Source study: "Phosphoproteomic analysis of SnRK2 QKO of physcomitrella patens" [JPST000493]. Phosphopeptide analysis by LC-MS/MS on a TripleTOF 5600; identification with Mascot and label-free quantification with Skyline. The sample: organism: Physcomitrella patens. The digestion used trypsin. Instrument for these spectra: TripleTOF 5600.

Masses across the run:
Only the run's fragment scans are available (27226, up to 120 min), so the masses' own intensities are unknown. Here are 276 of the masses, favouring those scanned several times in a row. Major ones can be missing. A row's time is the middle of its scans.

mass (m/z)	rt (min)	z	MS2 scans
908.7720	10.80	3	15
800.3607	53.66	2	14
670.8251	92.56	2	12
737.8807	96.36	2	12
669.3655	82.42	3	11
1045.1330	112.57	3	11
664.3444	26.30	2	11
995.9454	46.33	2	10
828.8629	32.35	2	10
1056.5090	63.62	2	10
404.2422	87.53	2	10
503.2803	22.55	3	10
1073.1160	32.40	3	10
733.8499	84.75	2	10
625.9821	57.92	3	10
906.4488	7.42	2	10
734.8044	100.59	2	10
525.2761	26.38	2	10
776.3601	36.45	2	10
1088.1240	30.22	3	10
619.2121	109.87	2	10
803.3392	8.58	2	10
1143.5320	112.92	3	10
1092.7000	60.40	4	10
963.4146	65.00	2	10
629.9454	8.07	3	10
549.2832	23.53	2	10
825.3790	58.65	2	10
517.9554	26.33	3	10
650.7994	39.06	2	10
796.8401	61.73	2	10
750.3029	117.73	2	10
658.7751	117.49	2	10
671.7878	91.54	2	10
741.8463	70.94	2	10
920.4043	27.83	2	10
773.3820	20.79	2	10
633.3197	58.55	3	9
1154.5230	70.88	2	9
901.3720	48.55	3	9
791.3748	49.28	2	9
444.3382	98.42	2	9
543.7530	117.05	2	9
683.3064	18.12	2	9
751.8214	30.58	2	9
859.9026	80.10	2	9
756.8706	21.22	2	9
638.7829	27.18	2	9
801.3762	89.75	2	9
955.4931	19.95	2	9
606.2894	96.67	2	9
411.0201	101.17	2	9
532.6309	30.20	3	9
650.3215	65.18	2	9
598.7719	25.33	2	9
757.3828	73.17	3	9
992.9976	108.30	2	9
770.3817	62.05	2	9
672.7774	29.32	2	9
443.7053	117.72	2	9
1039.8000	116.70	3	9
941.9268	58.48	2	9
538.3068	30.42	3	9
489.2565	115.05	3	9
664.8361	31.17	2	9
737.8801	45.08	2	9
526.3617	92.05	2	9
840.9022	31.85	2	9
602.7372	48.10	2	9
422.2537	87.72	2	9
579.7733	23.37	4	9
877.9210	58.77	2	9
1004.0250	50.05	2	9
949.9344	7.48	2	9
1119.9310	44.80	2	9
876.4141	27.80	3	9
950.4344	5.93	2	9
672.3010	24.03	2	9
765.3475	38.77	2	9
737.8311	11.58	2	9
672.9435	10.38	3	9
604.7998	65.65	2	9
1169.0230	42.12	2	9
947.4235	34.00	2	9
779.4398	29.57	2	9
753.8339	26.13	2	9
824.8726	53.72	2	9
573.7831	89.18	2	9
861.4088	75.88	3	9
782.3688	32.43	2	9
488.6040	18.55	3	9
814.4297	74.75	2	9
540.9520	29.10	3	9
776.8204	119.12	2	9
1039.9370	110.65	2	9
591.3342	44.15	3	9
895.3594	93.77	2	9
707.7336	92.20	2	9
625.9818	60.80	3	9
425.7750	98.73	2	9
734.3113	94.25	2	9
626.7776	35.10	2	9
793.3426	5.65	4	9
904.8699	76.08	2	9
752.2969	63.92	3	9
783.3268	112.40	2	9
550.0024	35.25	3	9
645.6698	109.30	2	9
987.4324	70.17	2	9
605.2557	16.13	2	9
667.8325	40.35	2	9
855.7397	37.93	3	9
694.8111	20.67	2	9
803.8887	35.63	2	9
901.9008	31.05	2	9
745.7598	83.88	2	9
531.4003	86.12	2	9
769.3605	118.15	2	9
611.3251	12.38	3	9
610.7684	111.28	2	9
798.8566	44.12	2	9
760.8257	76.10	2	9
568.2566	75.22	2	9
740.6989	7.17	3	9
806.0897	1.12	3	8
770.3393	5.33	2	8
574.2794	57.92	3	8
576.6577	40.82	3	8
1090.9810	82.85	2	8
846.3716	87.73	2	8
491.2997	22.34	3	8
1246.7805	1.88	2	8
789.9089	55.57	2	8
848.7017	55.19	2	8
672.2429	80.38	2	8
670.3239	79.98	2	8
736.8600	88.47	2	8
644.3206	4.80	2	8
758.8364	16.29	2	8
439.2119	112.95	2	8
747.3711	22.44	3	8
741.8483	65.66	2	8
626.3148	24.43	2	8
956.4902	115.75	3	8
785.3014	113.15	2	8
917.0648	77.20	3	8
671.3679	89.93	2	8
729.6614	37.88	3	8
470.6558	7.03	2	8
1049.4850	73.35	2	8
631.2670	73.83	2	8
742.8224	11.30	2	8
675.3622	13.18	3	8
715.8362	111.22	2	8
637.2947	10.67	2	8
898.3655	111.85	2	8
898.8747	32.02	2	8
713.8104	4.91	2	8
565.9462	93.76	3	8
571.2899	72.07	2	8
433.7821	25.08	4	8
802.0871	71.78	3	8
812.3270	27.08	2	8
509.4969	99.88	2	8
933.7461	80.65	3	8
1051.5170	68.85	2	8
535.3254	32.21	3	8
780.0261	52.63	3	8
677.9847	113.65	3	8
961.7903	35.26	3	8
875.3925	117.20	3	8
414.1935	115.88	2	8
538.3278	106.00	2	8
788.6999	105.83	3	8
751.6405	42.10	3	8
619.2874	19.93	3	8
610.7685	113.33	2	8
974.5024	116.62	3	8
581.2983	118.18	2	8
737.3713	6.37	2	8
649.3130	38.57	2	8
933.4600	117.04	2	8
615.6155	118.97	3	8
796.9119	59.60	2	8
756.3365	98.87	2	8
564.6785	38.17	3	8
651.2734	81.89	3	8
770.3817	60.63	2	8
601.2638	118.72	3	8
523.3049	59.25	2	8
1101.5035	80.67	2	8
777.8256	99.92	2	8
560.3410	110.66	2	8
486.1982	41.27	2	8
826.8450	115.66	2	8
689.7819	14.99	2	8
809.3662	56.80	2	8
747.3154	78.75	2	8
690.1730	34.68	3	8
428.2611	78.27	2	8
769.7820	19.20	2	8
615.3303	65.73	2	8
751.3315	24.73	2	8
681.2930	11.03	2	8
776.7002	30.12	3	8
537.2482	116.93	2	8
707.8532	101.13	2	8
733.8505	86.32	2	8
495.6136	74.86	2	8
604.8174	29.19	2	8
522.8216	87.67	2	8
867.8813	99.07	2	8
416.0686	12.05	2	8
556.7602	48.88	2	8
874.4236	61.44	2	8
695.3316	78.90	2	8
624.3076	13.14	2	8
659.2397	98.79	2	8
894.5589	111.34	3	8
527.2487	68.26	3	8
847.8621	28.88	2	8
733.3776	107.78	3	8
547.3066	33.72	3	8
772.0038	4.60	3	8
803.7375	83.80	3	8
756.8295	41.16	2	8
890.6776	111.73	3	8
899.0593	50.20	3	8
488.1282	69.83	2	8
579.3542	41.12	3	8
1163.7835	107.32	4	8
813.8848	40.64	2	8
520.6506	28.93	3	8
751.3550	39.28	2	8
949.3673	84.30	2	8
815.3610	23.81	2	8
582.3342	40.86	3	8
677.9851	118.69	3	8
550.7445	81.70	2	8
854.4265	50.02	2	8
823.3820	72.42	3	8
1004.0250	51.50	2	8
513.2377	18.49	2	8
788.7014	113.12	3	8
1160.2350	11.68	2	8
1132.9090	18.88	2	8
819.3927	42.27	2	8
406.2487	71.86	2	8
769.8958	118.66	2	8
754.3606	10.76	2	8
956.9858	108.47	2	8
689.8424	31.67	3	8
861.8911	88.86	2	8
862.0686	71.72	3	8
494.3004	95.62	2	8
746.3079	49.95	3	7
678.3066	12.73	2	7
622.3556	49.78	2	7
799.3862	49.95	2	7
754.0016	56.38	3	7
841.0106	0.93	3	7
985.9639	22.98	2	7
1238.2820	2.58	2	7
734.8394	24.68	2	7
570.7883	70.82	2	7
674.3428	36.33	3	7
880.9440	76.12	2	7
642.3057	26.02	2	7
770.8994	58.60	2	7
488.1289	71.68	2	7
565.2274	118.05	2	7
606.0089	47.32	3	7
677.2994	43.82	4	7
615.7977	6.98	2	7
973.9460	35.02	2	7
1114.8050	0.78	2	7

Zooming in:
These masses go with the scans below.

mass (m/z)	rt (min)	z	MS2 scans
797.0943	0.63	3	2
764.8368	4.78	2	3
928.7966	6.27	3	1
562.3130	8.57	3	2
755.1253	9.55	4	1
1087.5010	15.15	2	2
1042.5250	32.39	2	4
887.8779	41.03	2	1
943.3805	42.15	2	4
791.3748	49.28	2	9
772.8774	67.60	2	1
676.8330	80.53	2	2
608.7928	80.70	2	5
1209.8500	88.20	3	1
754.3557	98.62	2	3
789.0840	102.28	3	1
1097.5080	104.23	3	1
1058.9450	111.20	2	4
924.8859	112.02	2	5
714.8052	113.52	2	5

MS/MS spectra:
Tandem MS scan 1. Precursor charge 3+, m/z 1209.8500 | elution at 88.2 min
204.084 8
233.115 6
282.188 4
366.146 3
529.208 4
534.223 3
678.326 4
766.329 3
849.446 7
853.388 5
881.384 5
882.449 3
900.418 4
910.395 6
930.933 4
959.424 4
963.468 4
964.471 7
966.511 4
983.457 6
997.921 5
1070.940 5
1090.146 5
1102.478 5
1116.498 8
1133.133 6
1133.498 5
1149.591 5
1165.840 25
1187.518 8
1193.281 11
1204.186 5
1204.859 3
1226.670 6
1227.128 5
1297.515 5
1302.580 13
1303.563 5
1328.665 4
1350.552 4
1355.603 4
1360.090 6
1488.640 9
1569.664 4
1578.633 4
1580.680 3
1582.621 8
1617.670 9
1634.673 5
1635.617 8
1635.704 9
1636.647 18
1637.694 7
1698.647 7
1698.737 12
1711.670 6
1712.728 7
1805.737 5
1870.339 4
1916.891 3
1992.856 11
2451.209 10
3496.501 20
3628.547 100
Matched peaks:
| m/z | ion |
|---|---|
| 1302.580 | b13 |
| 1992.856 | y18 |
| 1617.670 | b16-18 |
| 1488.640 | b15 |
| 1116.498 | b11 |
| 1582.621 | y14 |
| 233.115 | y2 |
| 983.457 | b10-18 |
| 910.395 | y8 |
| 1711.670 | y15 |
| 1204.186 | p-17(3+) |
| 1297.515 | y11 |
| 900.418 | b9 |
| 1355.603 | b14-18 |
| 766.329 | y6 |
| 534.223 | int KM[+15.9949]EE |
Proposed sequence: LGLSIDDDATDADADM[+15.9949]PALEADVEEEGSKM[+15.9949]EEVD, 0.90

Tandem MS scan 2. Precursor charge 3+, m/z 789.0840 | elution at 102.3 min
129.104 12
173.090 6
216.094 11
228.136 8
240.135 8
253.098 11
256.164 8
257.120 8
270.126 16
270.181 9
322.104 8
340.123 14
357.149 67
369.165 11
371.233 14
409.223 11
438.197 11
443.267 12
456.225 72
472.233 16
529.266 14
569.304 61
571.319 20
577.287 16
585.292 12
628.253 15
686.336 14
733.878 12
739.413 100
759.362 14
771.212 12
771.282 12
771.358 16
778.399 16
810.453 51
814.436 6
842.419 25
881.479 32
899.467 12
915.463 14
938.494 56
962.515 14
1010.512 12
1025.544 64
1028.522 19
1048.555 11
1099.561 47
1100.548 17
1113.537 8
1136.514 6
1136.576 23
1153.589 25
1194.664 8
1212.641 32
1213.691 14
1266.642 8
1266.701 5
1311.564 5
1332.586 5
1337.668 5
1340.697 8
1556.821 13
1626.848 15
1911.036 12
Matched peaks:
| m/z | ion |
|---|---|
| 739.413 | y7 |
| 456.225 | y4 |
| 357.149 | y3 |
| 1025.544 | y11 |
| 569.304 | y5 |
| 938.494 | y10 |
| 810.453 | y8 |
| 1099.561 | b11 |
| 881.479 | y9 |
| 1212.641 | b12 |
| 1153.589 | y12 |
| 1136.576 | y12-17 |
| 571.319 | b6 |
| 1028.522 | b10 |
| 1626.848 | b17 |
| 371.233 | b4 |
| 686.336 | b7 |
| 340.123 | y3-17 |
| 129.104 | a2 |
| 1010.512 | b10-18 |
| 1048.555 | y21(2+) |
| 253.098 | y2-17 |
| 270.181 | b3 |
| 1340.697 | b13 |
| 173.090 | int TA |
| 1266.701 | y13 |
Proposed sequence: GVITAEDTQLAIQSGAAGIIVSNH, 0.99

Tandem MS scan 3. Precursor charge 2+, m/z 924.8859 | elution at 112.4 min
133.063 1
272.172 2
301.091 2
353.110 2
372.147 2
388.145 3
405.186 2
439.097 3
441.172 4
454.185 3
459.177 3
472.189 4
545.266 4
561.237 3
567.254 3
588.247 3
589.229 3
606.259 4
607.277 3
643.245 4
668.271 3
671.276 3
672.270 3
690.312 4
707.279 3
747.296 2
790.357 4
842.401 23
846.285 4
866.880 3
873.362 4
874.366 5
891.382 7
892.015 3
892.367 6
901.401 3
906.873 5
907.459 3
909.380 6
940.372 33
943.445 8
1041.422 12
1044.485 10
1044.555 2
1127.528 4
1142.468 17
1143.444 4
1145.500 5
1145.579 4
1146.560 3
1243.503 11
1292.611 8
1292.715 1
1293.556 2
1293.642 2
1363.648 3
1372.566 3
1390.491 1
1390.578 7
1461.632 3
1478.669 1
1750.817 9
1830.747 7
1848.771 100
Matched peaks:
| m/z | ion |
|---|---|
| 940.372 | y8 |
| 842.401 | y8-98 |
| 1142.468 | y10 |
| 1041.422 | y9 |
| 1243.503 | y11 |
| 1044.485 | y10-98 |
| 943.445 | y9-98 |
| 1292.611 | y12-98 |
| 1390.578 | y12 |
| 891.382 | b9-18 |
| 892.367 | b9-17 |
| 909.380 | b9 |
| 545.266 | y5-98 |
| 441.172 | b5-18 |
| 606.259 | b6 |
| 643.245 | y5 |
| 459.177 | b5 |
| 1363.648 | y13-98 |
| 1372.566 | y12-18 |
| 588.247 | b6-18 |
| 589.229 | b6-17 |
| 1461.632 | y13 |
| 388.145 | b4 |
| 372.147 | int NADA |
| 1293.556 | b13 |
| 1478.669 | y14-98 |
Proposed sequence: SNADAFTTTPAESAET[+79.9663]R, 0.70 or SNADAFTTTPAES[+79.9663]AETR, 0.30
Positional isomers that this scan does not fully resolve.

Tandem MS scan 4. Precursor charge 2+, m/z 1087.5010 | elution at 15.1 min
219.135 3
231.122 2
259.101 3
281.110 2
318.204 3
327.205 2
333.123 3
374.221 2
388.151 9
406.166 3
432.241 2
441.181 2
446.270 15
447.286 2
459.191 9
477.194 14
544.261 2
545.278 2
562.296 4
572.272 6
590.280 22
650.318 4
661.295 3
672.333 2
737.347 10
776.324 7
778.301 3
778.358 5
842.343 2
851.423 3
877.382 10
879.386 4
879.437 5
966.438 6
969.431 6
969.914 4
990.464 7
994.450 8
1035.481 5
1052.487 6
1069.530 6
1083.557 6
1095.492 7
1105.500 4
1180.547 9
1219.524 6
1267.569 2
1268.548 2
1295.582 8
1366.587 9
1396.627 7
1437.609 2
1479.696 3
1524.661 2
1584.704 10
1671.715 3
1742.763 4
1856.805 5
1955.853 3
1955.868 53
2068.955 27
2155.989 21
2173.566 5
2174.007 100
Matched peaks:
| m/z | ion |
|---|---|
| 2174.007 | p |
| 1955.868 | b17 |
| 2068.955 | b18 |
| 590.280 | b5 |
| 477.194 | b4 |
| 737.347 | b6 |
| 1584.704 | y14 |
| 1180.547 | b10 |
| 388.151 | b3-18 |
| 459.191 | b4-18 |
| 994.450 | y9 |
| 1295.582 | b11 |
| 1396.627 | b12 |
| 1095.492 | y10 |
| 966.438 | b8 |
| 572.272 | b5-18 |
| 1856.805 | b16 |
| 879.437 | y8 |
| 650.318 | y6 |
| 1742.763 | b15 |
| 406.166 | b3 |
| 318.204 | y3 |
| 1671.715 | b14 |
| 219.135 | y2 |
| 333.123 | int M[+15.9949]AN |
| 432.241 | y4 |
| 1524.661 | b13 |
| 327.205 | int NVI |
Proposed sequence: EFEAIFNDLTDTQM[+15.9949]ANVIS, 0.99

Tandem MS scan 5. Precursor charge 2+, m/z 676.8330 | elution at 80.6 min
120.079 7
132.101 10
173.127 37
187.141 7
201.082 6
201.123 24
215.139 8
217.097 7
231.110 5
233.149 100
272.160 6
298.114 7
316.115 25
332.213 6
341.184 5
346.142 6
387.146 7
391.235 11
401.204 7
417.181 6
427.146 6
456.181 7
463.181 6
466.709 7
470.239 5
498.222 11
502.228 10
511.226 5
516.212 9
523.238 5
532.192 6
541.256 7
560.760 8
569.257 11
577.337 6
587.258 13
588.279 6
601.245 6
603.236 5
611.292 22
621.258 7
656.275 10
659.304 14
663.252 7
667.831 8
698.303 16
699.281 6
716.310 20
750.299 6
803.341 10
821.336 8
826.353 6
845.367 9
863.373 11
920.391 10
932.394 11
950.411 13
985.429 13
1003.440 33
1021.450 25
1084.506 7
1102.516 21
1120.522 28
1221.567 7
Matched peaks:
| m/z | ion |
|---|---|
| 233.149 | y2 |
| 173.127 | a2 |
| 1003.440 | b10-18 |
| 1120.522 | b11 |
| 1021.450 | b10 |
| 316.115 | int AED |
| 201.123 | b2 |
| 1102.516 | b11-18 |
| 716.310 | b7 |
| 698.303 | b7-18 |
| 587.258 | b6 |
| 950.411 | b9 |
| 863.373 | b8 |
| 498.222 | b5-18 |
| 569.257 | b6-18 |
| 932.394 | b9-18 |
| 132.101 | y1 |
| 845.367 | b8-18 |
| 667.831 | p-18(2+) |
| 215.139 | y2-18 |
| 120.079 | imm(F) |
| 1221.567 | b12 |
| 401.204 | b4 |
| 272.160 | b3 |
| 332.213 | y3 |
| 463.181 | int DAEF |
Proposed sequence: TVAEDAEFSAVTL, 0.99

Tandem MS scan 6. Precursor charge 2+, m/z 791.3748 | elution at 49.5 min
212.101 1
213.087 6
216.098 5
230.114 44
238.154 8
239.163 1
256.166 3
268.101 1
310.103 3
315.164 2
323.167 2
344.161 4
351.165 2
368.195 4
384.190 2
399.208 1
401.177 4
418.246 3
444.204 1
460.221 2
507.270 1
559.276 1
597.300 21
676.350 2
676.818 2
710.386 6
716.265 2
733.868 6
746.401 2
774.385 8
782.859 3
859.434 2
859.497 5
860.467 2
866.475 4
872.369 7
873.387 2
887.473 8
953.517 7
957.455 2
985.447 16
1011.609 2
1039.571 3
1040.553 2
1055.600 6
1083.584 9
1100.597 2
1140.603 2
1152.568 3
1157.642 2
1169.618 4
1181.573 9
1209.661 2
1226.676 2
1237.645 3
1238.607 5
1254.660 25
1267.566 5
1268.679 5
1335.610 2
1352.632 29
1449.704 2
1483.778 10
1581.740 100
Matched peaks:
| m/z | ion |
|---|---|
| 1581.740 | p |
| 230.114 | y2 |
| 1352.632 | b12 |
| 1254.660 | b12-98 |
| 597.300 | y6 |
| 985.447 | b8 |
| 1181.573 | b10 |
| 1083.584 | b10-98 |
| 887.473 | b8-98 |
| 774.385 | b7-98 |
| 872.369 | b7 |
| 953.517 | y9 |
| 213.087 | y2-17 |
| 710.386 | y7 |
| 1238.607 | b11 |
| 1268.679 | y12-98 |
| 1267.566 | y11 |
| 216.098 | b2 |
| 401.177 | y4 |
| 866.475 | y8 |
| 1169.618 | y11-98 |
| 344.161 | y3 |
| 368.195 | int PVGN |
| 782.859 | p-17(2+) |
| 1140.603 | b11-98 |
| 676.350 | b13-98(2+) |
| 1335.610 | b12-17 |
| 384.190 | b4-98 |
| 315.164 | b3 |
| 676.818 | b12(2+) |
| 716.265 | b6 |
| 957.455 | a8 |
| 1100.597 | y10 |
| 1449.704 | b13 |
| 212.101 | y2-18 |
Proposed sequence: SQVS[+79.9663]FSRLPVGNPN, 0.99

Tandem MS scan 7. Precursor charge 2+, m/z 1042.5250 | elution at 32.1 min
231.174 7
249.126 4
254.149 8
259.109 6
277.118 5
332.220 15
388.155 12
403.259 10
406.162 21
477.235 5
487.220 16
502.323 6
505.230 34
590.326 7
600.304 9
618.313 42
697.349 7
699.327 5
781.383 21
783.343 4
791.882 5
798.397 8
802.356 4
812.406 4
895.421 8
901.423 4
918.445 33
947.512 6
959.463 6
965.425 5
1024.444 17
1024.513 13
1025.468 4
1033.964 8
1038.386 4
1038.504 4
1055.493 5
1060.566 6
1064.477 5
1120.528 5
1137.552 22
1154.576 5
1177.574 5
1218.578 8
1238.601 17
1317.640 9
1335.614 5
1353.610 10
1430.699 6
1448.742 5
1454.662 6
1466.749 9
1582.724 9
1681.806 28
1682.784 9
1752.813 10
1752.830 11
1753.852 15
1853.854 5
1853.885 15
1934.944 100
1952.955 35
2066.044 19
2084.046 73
Matched peaks:
| m/z | ion |
|---|---|
| 1934.944 | b17-18 |
| 2084.046 | p |
| 618.313 | b5 |
| 1952.955 | b17 |
| 505.230 | b4 |
| 1681.806 | b14 |
| 1137.552 | b9 |
| 406.162 | b3 |
| 781.383 | b6 |
| 1024.444 | b8 |
| 1238.601 | b10 |
| 487.220 | b4-18 |
| 1853.885 | b16 |
| 332.220 | y3 |
| 388.155 | b3-18 |
| 1752.830 | b15 |
| 403.259 | y4 |
| 1353.610 | b11 |
| 600.304 | b5-18 |
| 1466.749 | y13 |
| 1582.724 | b13 |
| 895.421 | b7 |
| 231.174 | y2 |
| 947.512 | y9 |
| 259.109 | b2-18 |
| 502.323 | y5 |
| 1454.662 | b12 |
| 277.118 | b2 |
| 477.235 | a4 |
| 1335.614 | b11-18 |
| 1448.742 | y13-18 |
| 1120.528 | b9-17 |
| 249.126 | a2 |
Proposed sequence: EFEVIYNELTDTQVATVI, 0.99

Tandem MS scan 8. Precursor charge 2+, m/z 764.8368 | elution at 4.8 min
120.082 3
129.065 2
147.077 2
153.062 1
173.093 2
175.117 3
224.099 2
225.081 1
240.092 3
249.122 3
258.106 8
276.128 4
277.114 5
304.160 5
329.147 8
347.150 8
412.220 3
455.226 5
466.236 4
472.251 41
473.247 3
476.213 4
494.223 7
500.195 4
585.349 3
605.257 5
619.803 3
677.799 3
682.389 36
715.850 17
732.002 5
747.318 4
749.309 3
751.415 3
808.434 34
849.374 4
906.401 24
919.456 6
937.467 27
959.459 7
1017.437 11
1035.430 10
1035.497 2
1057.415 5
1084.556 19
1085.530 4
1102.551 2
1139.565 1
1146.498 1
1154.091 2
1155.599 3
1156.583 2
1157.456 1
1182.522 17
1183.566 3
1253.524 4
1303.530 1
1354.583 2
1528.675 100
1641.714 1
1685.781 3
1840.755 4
Matched peaks:
| m/z | ion |
|---|---|
| 472.251 | y4 |
| 682.389 | y6 |
| 808.434 | y8-98 |
| 937.467 | y9-98 |
| 906.401 | y8 |
| 1084.556 | y10-98 |
| 715.850 | p-98(2+) |
| 1182.522 | y10 |
| 1017.437 | y9-18 |
| 1035.430 | y9 |
| 329.147 | b4-18 |
| 347.150 | b4 |
| 258.106 | b3-18 |
| 494.223 | b5 |
| 959.459 | b10-98 |
| 277.114 | int FE |
| 455.226 | y4-17 |
| 605.257 | b6-18 |
| 304.160 | y2 |
| 1057.415 | b10 |
| 476.213 | b5-18 |
| 849.374 | y7 |
| 1253.524 | y11 |
| 677.799 | y12(2+) |
| 751.415 | y7-98 |
| 749.309 | b8-98 |
| 175.117 | y1 |
| 1155.599 | y11-98 |
| 120.082 | imm(F) |
| 249.122 | int FE-28 |
| 147.077 | a2 |
| 173.093 | int TA |
| 1354.583 | b13 |
Proposed sequence: SSTAFEGS[+79.9663]PLPAER, 0.99

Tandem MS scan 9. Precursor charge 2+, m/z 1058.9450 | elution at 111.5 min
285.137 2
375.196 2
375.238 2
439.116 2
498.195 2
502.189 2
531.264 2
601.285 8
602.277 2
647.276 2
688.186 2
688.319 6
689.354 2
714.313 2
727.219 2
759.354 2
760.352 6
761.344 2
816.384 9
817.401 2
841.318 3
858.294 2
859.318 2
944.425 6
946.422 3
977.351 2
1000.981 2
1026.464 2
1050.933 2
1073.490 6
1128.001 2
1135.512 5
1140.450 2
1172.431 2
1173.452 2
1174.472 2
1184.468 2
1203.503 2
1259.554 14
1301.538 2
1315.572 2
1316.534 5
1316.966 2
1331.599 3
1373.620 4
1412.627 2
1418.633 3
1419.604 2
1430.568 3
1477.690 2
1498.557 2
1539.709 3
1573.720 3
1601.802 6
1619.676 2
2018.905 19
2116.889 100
Matched peaks:
| m/z | ion |
|---|---|
| 1259.554 | y12 |
| 816.384 | y8 |
| 601.285 | y5 |
| 1073.490 | y10 |
| 944.425 | y9 |
| 688.319 | y6 |
| 760.352 | b7-98 |
| 1573.720 | y15 |
| 841.318 | b7-17 |
| 946.422 | b9-98 |
| 1331.599 | b13-98 |
| 1418.633 | b14-98 |
| 759.354 | y7 |
| 1173.452 | b10 |
| 375.196 | y3 |
| 647.276 | b6-98 |
| 1498.557 | b14-18 |
Proposed sequence: VYS[+79.9663]NSNLGEEQGASPEEAR, 0.55 or VYSNS[+79.9663]NLGEEQGASPEEAR, 0.40
Positional isomers that this scan does not fully resolve.

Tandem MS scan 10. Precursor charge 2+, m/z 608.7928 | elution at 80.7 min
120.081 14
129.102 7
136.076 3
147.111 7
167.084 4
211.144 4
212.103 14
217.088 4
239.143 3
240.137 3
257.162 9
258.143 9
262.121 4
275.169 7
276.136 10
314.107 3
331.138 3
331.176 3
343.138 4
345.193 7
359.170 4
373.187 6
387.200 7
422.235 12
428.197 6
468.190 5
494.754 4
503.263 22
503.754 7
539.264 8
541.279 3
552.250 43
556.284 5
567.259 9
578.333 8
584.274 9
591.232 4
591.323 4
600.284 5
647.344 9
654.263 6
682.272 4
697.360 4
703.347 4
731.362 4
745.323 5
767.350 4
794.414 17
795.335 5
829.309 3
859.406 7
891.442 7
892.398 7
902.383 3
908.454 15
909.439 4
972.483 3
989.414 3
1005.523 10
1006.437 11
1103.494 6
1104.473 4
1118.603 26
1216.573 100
Matched peaks:
| m/z | ion |
|---|---|
| 1216.573 | p |
| 552.250 | y9(2+) |
| 503.263 | y9-98(2+) |
| 794.414 | y7-98 |
| 908.454 | y8-98 |
| 212.103 | int PN |
| 120.081 | imm(F) |
| 422.235 | y3 |
| 1006.437 | y8 |
| 1005.523 | y9-98 |
| 276.136 | int FQ |
| 647.344 | y6-98 |
| 257.162 | y2-18 |
| 258.143 | y2-17 |
| 578.333 | y5 |
| 129.102 | y1-18 |
| 147.111 | y1 |
| 892.398 | y7 |
| 275.169 | y2 |
| 1103.494 | y9 |
| 795.335 | b7 |
| 745.323 | y6 |
| 600.284 | p-17(2+) |
| 697.360 | b7-98 |
| 767.350 | a7 |
| 359.170 | int PNF |
| 211.144 | b2 |
| 972.483 | b9-98 |
| 541.279 | b5-98 |
| 989.414 | y8-17 |
Proposed sequence: IPNFS[+79.9663]GVFQK, 0.99

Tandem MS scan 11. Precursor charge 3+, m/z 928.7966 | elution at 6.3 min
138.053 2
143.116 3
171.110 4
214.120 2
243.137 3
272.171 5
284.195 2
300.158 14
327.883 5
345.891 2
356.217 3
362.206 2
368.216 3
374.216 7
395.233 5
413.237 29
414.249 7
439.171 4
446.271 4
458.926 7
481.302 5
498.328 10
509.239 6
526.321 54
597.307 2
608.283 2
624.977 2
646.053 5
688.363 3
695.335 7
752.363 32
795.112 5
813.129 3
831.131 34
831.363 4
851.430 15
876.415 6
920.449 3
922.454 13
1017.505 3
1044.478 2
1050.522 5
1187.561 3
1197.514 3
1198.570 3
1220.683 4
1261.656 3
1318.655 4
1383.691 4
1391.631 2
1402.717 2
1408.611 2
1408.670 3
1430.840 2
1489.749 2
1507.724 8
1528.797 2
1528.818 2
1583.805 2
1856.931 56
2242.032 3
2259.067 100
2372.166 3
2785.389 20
Matched peaks:
| m/z | ion |
|---|---|
| 2259.067 | y21 |
| 526.321 | b5 |
| 752.363 | y7 |
| 413.237 | b4 |
| 851.430 | y8 |
| 300.158 | b3 |
| 922.454 | y9 |
| 498.328 | a5 |
| 695.335 | y6 |
| 509.239 | y4 |
| 395.233 | b4-18 |
| 1050.522 | y10 |
| 171.110 | b2 |
| 1383.691 | b13-18 |
| 143.116 | a2 |
| 688.363 | y7-64 |
| 2242.032 | y21-17 |
| 356.217 | int LEL |
| 2372.166 | y22 |
| 362.206 | y3 |
| 1583.805 | y15 |
Proposed sequence: GLELIPSENFTSLSVM[+15.9949]QAVGSVM[+15.9949]TNK, 0.90

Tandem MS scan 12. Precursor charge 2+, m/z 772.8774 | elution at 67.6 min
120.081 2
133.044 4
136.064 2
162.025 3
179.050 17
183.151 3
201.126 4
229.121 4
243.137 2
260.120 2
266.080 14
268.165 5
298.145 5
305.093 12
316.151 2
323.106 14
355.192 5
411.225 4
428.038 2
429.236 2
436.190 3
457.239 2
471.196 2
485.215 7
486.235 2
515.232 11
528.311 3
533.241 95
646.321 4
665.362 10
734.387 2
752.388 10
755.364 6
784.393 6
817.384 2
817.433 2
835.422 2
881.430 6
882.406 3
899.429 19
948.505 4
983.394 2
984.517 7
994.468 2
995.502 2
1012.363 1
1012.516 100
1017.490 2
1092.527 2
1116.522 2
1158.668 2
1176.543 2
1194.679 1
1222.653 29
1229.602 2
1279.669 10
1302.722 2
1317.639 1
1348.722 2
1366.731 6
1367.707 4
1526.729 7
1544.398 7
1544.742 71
Matched peaks:
| m/z | ion |
|---|---|
| 1012.516 | b9 |
| 533.241 | y5 |
| 1544.742 | p |
| 1222.653 | b11 |
| 899.429 | b8 |
| 179.050 | y1 |
| 323.106 | y3 |
| 266.080 | y2 |
| 305.093 | y3-18 |
| 515.232 | y5-18 |
| 1279.669 | b12 |
| 752.388 | b7 |
| 665.362 | b6 |
| 984.517 | a9 |
| 881.430 | b8-18 |
| 268.165 | int PLG |
| 298.145 | b3-18 |
| 229.121 | b2 |
| 646.321 | y6 |
| 133.044 | imm(C(cam)) |
| 201.126 | a2 |
| 411.225 | b4-18 |
| 436.190 | y4 |
| 528.311 | b5 |
| 429.236 | b4 |
| 734.387 | b7-18 |
| 1116.522 | y10 |
| 316.151 | b3 |
| 1229.602 | y11 |
Proposed sequence: DLSLVHSM[+15.9949]IPLGSC[+57.0215], 0.99

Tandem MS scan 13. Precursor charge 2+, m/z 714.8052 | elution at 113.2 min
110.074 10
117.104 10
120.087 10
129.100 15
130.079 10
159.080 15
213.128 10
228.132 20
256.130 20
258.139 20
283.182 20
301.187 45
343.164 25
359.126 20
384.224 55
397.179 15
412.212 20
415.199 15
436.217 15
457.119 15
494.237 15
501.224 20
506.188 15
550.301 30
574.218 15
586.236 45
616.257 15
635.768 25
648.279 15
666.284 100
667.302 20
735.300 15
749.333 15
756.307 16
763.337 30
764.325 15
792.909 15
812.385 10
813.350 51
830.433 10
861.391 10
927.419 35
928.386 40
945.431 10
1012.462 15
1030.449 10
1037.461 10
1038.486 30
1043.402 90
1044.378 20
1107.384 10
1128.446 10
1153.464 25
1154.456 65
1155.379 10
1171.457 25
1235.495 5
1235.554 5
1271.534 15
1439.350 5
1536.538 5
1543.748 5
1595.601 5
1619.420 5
Matched peaks:
| m/z | ion |
|---|---|
| 666.284 | y6 |
| 1043.402 | y9 |
| 1154.456 | y10-17 |
| 384.224 | y4-98 |
| 813.350 | y7 |
| 301.187 | y3 |
| 586.236 | y10(2+) |
| 928.386 | y8 |
| 763.337 | b7 |
| 635.768 | y11(2+) |
| 1153.464 | y10-18 |
| 1171.457 | y10 |
| 228.132 | int VQ |
| 501.224 | b5 |
| 506.188 | int QDDF |
| 616.257 | b6 |
| 648.279 | y6-18 |
| 945.431 | y9-98 |
| 1030.449 | b10-98 |
| 1128.446 | b10 |
Proposed sequence: SAVQDDFPST[+79.9663]PGK, 0.90 or SAVQDDFPS[+79.9663]TPGK, 0.05
Positional isomers that this scan does not fully resolve.

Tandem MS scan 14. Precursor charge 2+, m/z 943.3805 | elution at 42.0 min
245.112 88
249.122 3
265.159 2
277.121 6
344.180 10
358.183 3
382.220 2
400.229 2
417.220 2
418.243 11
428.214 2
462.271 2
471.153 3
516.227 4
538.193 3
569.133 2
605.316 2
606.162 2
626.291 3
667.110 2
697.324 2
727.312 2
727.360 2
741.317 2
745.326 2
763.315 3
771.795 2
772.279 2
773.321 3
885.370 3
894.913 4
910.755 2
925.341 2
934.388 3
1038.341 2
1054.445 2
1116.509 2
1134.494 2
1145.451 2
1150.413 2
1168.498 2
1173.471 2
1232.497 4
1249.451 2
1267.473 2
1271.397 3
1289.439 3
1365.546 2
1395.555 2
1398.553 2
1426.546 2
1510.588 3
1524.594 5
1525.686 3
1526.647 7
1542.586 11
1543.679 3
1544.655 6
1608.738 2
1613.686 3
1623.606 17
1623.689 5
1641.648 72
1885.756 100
Matched peaks:
| m/z | ion |
|---|---|
| 1885.756 | p |
| 245.112 | y2 |
| 1641.648 | b14 |
| 1623.606 | b14-18 |
| 1542.586 | b13 |
| 344.180 | y3 |
| 277.121 | b2 |
| 1524.594 | b13-18 |
| 1232.497 | y11 |
| 1543.679 | b14-98 |
| 358.183 | b3-18 |
| 1510.588 | y13 |
| 249.122 | a2 |
| 1289.439 | b10 |
| 934.388 | p-18(2+) |
| 741.317 | b6 |
| 771.795 | b13(2+) |
| 1134.494 | y11-98 |
| 1395.555 | y12 |
| 1145.451 | y10 |
Proposed sequence: EFVDYSS[+79.9663]EHDGPVVPE, 0.95

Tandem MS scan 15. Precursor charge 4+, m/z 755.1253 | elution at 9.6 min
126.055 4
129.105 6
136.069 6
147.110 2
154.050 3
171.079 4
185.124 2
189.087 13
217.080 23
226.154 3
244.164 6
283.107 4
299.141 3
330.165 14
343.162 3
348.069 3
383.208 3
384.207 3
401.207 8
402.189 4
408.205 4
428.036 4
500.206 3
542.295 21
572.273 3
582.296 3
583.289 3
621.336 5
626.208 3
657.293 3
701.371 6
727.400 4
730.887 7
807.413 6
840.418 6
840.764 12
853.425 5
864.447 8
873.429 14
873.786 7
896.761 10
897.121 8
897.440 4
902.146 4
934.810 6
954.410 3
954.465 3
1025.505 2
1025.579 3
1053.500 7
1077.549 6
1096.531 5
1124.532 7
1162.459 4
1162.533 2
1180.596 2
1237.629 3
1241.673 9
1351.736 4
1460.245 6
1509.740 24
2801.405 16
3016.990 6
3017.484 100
Matched peaks:
| m/z | ion |
|---|---|
| 217.080 | b2 |
| 542.295 | y5 |
| 2801.405 | y26 |
| 330.165 | b3 |
| 189.087 | a2 |
| 896.761 | y25(3+) |
| 1241.673 | y12-98 |
| 401.207 | b4 |
| 244.164 | y2 |
| 621.336 | y12-98(2+) |
| 727.400 | y7 |
| 1025.579 | y10 |
| 226.154 | y2-18 |
| 147.110 | y1 |
Proposed sequence: SELAVTPRPEDGSNPKFS[+79.9663]GQLGKPSNPK, 0.85

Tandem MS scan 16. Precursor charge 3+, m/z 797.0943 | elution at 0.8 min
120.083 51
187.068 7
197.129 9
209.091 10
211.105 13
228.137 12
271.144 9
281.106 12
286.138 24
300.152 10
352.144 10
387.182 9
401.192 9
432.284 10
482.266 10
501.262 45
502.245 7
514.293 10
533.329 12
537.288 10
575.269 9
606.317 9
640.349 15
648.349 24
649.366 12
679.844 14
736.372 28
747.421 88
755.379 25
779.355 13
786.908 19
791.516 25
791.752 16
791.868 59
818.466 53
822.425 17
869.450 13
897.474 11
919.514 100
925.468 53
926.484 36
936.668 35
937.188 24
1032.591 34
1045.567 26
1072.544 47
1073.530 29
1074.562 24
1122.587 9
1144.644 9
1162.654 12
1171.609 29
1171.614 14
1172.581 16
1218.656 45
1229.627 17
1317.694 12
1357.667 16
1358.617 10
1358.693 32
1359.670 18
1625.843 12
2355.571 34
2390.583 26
Matched peaks:
| m/z | ion |
|---|---|
| 919.514 | y9 |
| 747.421 | y7 |
| 925.468 | b9 |
| 818.466 | y8 |
| 120.083 | imm(F) |
| 1072.544 | b10 |
| 1218.656 | y12 |
| 1032.591 | y10 |
| 1171.609 | b11 |
| 755.379 | b7 |
| 648.349 | y6 |
| 286.138 | int DLG |
| 1357.667 | b13 |
| 640.349 | b6 |
| 533.329 | y5 |
| 1625.843 | b16-17 |
| 897.474 | a9 |
| 432.284 | y4 |
| 606.317 | b12-17(2+) |
Proposed sequence: ARPLSDDLGFVGEITAVDTSVVK, 0.99

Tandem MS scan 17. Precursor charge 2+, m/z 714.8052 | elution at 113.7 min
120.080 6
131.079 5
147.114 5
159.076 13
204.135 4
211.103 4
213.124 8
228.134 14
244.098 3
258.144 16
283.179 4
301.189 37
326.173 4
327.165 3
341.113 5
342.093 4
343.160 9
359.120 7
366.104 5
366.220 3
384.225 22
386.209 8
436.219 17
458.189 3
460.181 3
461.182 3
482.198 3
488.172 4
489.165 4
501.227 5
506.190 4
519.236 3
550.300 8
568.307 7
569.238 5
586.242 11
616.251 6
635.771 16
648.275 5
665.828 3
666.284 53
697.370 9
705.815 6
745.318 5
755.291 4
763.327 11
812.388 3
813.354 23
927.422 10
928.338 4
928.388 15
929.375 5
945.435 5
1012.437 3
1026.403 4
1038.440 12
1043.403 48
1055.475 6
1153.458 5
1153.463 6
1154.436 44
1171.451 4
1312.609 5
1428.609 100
The same precursor as scan 13. The peaks in common include that scan's y3, y6, y7, y8, y9, y10, y10(2+) and y11(2+).
Matched peaks:
| m/z | ion |
|---|---|
| 1428.609 | p |
| 666.284 | y6 |
| 1043.403 | y9 |
| 1154.436 | y10-17 |
| 301.189 | y3 |
| 813.354 | y7 |
| 384.225 | y4-98 |
| 258.144 | b3 |
| 635.771 | y11(2+) |
| 928.388 | y8 |
| 228.134 | int VQ |
| 159.076 | b2 |
| 763.327 | b7 |
| 586.242 | y10(2+) |
| 343.160 | int VQD |
| 386.209 | b4 |
| 568.307 | y6-98 |
| 359.120 | int QDD |
| 616.251 | b6 |
| 120.080 | imm(F) |
| 569.238 | y5 |
| 945.435 | y9-98 |
| 147.114 | y1 |
| 366.104 | int PST[+79.9663] |
| 1153.458 | y10-18 |
| 745.318 | b7-18 |
| 501.227 | b5 |
| 648.275 | y6-18 |
| 204.135 | y2 |
| 1171.451 | y10 |
| 506.190 | int QDDF |
| 283.179 | y3-18 |
| 665.828 | p-98(2+) |
| 458.189 | int VQDD |
| 482.198 | y4 |
Proposed sequence: SAVQDDFPST[+79.9663]PGK, 0.98

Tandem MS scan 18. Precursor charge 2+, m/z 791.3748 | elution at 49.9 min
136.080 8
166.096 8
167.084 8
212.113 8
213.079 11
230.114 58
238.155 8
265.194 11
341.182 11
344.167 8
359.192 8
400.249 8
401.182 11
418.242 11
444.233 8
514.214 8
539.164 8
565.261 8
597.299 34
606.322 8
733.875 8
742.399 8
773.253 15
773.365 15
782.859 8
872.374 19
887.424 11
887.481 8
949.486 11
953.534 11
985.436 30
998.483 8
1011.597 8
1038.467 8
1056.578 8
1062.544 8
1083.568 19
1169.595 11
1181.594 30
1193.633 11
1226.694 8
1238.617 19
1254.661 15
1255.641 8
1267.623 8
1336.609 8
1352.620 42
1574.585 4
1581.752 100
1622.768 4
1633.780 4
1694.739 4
Matched peaks:
| m/z | ion |
|---|---|
| 1581.752 | p |
| 230.114 | y2 |
| 1352.620 | b12 |
| 597.299 | y6 |
| 985.436 | b8 |
| 1181.594 | b10 |
| 872.374 | b7 |
| 1083.568 | y10-17 |
| 1238.617 | b11 |
| 1254.661 | b12-98 |
| 401.182 | y4 |
| 953.534 | y9 |
| 1169.595 | y11-98 |
| 742.399 | p-98(2+) |
| 444.233 | b8-98(2+) |
| 782.859 | p-17(2+) |
| 887.481 | b8-98 |
Proposed sequence: SQVS[+79.9663]FSRLPVGNPN, 0.40 or S[+79.9663]QVSFSRLPVGNPN, 0.20
Positional isomers that this scan does not fully resolve.

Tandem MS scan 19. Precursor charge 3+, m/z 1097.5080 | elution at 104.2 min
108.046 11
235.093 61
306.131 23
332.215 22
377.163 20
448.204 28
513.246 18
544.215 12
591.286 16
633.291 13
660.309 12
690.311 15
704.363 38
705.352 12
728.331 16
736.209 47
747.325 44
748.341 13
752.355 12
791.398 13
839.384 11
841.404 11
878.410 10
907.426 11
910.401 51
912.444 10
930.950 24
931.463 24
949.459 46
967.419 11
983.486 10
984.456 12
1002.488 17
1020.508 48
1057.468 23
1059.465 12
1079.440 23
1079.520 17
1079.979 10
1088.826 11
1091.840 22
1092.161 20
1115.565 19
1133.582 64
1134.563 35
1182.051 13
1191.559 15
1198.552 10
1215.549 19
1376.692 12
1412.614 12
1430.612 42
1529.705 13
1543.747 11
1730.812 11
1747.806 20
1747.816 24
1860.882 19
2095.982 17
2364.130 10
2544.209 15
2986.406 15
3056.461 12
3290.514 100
Matched peaks:
| m/z | ion |
|---|---|
| 3290.514 | p |
| 1133.582 | b11 |
| 235.093 | y2 |
| 910.401 | y10 |
| 1020.508 | b10 |
| 949.459 | b9 |
| 747.325 | y9 |
| 1430.612 | y15 |
| 704.363 | b6 |
| 448.204 | y5 |
| 1747.816 | b18 |
| 931.463 | b9-18 |
| 1057.468 | y11 |
| 306.131 | y3 |
| 1091.840 | p-17(3+) |
| 377.163 | y4 |
| 1215.549 | y13 |
| 1860.882 | b19 |
| 1115.565 | b11-18 |
| 1002.488 | b10-18 |
| 591.286 | b5 |
| 2544.209 | b25 |
| 690.311 | y8 |
| 633.291 | y7 |
| 791.398 | b7 |
| 1412.614 | y15-18 |
| 3056.461 | b32 |
| 1376.692 | b14 |
| 1543.747 | b16-18 |
| 1730.812 | b18-17 |
| 878.410 | b8 |
| 2364.130 | b24-17 |
Proposed sequence: LADQYLSSAALGDANADAISQGTFYGGGQAAASE, 0.99

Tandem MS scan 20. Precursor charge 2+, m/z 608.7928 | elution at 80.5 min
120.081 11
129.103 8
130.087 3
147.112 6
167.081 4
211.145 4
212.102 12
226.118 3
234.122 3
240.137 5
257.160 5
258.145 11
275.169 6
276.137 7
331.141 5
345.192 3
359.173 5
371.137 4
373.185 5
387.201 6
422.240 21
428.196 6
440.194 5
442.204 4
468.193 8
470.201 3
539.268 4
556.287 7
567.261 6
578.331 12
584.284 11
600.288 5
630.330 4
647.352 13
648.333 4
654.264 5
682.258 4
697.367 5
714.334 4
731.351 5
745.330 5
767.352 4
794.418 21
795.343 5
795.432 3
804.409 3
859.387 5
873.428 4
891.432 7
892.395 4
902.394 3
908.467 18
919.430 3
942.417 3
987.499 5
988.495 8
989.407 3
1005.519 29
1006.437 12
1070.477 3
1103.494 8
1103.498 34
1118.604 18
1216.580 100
Same precursor as scan 10 and at about the same time. Recurring here: that scan's y1, y2, y3, y5, y6, y7, y8 and y9.
Matched peaks:
| m/z | ion |
|---|---|
| 1216.580 | p |
| 1005.519 | y9-98 |
| 794.418 | y7-98 |
| 422.240 | y3 |
| 908.467 | y8-98 |
| 647.352 | y6-98 |
| 578.331 | y5 |
| 1006.437 | y8 |
| 120.081 | imm(F) |
| 258.145 | y2-17 |
| 129.103 | y1-18 |
| 1103.494 | y9 |
| 147.112 | y1 |
| 275.169 | y2 |
| 257.160 | y2-18 |
| 795.343 | b7 |
| 745.330 | y6 |
| 359.173 | int PNF |
| 600.288 | p-17(2+) |
| 697.367 | b7-98 |
| 892.395 | y7 |
| 211.145 | b2 |
| 767.352 | a7 |
| 682.258 | int PNFS[+79.9663]GV |
| 130.087 | y1-17 |
| 1070.477 | b9 |
| 989.407 | y8-17 |
| 942.417 | b8 |
Proposed sequence: IPNFS[+79.9663]GVFQK, 0.99

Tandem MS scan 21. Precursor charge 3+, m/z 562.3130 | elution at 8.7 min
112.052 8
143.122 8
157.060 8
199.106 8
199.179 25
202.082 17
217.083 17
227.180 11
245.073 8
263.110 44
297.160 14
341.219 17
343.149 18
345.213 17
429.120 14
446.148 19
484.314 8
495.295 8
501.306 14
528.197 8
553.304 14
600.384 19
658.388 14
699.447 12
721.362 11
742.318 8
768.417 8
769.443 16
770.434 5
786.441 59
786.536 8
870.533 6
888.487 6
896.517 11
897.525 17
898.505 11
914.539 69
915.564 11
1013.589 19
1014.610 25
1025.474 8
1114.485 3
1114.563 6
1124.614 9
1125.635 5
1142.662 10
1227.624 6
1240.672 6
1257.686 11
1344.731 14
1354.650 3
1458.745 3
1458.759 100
Matched peaks:
| m/z | ion |
|---|---|
| 1458.759 | y13 |
| 914.539 | y8 |
| 199.179 | a2 |
| 600.384 | y5 |
| 202.082 | int NS |
| 341.219 | b3 |
| 345.213 | y3 |
| 897.525 | y8-17 |
| 769.443 | y7-17 |
| 501.306 | y4 |
| 1344.731 | y12 |
| 699.447 | y6 |
| 1257.686 | y11 |
| 227.180 | b2 |
| 721.362 | y13-17(2+) |
| 896.517 | y8-18 |
| 1142.662 | y10 |
| 1240.672 | y11-17 |
| 1125.635 | y10-17 |
Proposed sequence: IINSDEVQSVVRPTK, 0.99

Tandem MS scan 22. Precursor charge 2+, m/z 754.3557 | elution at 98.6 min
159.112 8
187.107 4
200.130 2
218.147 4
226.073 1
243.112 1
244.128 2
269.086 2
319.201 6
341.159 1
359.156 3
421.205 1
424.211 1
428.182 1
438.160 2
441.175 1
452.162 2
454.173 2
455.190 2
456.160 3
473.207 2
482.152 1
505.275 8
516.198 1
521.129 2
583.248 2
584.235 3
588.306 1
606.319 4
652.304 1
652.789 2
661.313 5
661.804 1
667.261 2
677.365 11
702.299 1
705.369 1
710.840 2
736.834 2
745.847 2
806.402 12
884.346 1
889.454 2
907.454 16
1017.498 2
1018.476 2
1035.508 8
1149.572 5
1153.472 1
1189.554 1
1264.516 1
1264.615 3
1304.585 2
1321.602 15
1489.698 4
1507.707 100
Matched peaks:
| m/z | ion |
|---|---|
| 1507.707 | p |
| 907.454 | y8 |
| 1321.602 | y12 |
| 806.402 | y7 |
| 677.365 | y6 |
| 159.112 | a2 |
| 505.275 | y4 |
| 1035.508 | y9 |
| 319.201 | y3 |
| 1149.572 | y10 |
| 661.313 | y12(2+) |
| 606.319 | y5 |
| 187.107 | b2 |
| 218.147 | y2 |
| 359.156 | b4 |
| 584.235 | b6-17 |
| 745.847 | p-17(2+) |
| 1304.585 | y12-17 |
| 473.207 | b5 |
| 652.789 | y12-17(2+) |
| 1017.498 | y9-18 |
| 583.248 | b6-18 |
| 1018.476 | y9-17 |
| 244.128 | b3 |
| 889.454 | y8-18 |
| 455.190 | b5-18 |
| 710.840 | y13(2+) |
| 588.306 | y5-18 |
| 652.304 | y12-18(2+) |
| 702.299 | b7 |
Proposed sequence: SVGDNQTEATWTAK, 0.99

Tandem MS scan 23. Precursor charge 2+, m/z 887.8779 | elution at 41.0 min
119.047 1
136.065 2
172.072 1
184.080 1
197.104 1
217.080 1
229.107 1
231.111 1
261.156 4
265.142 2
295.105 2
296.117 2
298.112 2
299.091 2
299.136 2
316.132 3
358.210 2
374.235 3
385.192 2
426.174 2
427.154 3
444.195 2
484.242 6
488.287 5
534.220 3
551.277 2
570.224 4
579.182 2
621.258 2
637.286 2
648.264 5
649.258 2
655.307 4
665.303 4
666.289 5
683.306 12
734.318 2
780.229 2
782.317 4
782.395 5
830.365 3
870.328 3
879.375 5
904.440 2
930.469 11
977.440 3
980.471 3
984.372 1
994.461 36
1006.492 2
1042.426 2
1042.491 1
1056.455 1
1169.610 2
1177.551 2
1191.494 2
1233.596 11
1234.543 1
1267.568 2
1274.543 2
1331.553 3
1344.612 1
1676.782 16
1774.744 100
Matched peaks:
| m/z | ion |
|---|---|
| 1774.744 | p |
| 994.461 | y8 |
| 683.306 | b8-98 |
| 1233.596 | y11-98 |
| 930.469 | y8-64 |
| 782.395 | y6 |
| 879.375 | p-17(2+) |
| 488.287 | y4 |
| 666.289 | y11(2+) |
| 261.156 | y2 |
| 570.224 | b7-98 |
| 977.440 | y8-17 |
| 1331.553 | y11 |
| 374.235 | y3 |
| 427.154 | b5-17 |
| 426.174 | b5-18 |
| 734.318 | int PDFM[+15.9949]NL |
| 298.112 | b4-18 |
| 1267.568 | y11-64 |
| 1274.543 | y10 |
| 172.072 | b2 |
Proposed sequence: NGGSQGS[+79.9663]IPDFM[+15.9949]NLNK, 0.99

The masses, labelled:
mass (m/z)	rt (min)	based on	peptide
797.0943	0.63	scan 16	ARPLSDDLGFVGEITAVDTSVVK
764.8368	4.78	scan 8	SSTAFEGS[+79.9663]PLPAER
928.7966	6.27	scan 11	GLELIPSENFTSLSVM[+15.9949]QAVGSVM[+15.9949]TNK
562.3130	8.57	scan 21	IINSDEVQSVVRPTK
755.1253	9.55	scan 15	SELAVTPRPEDGSNPKFS[+79.9663]GQLGKPSNPK
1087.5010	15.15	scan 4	EFEAIFNDLTDTQM[+15.9949]ANVIS
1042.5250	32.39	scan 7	EFEVIYNELTDTQVATVI
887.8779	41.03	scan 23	NGGSQGS[+79.9663]IPDFM[+15.9949]NLNK
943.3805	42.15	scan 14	EFVDYSS[+79.9663]EHDGPVVPE
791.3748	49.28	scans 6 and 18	SQVS[+79.9663]FSRLPVGNPN
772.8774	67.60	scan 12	DLSLVHSM[+15.9949]IPLGSC[+57.0215]
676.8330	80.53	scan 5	TVAEDAEFSAVTL
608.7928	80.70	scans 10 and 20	IPNFS[+79.9663]GVFQK
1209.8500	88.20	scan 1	LGLSIDDDATDADADM[+15.9949]PALEADVEEEGSKM[+15.9949]EEVD
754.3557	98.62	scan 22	SVGDNQTEATWTAK
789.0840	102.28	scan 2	GVITAEDTQLAIQSGAAGIIVSNH
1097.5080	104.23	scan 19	LADQYLSSAALGDANADAISQGTFYGGGQAAASE
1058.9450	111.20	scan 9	VYS[+79.9663]NSNLGEEQGASPEEAR (site uncertain)
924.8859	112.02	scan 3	SNADAFTTTPAESAET[+79.9663]R (site uncertain)
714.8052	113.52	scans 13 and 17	SAVQDDFPST[+79.9663]PGK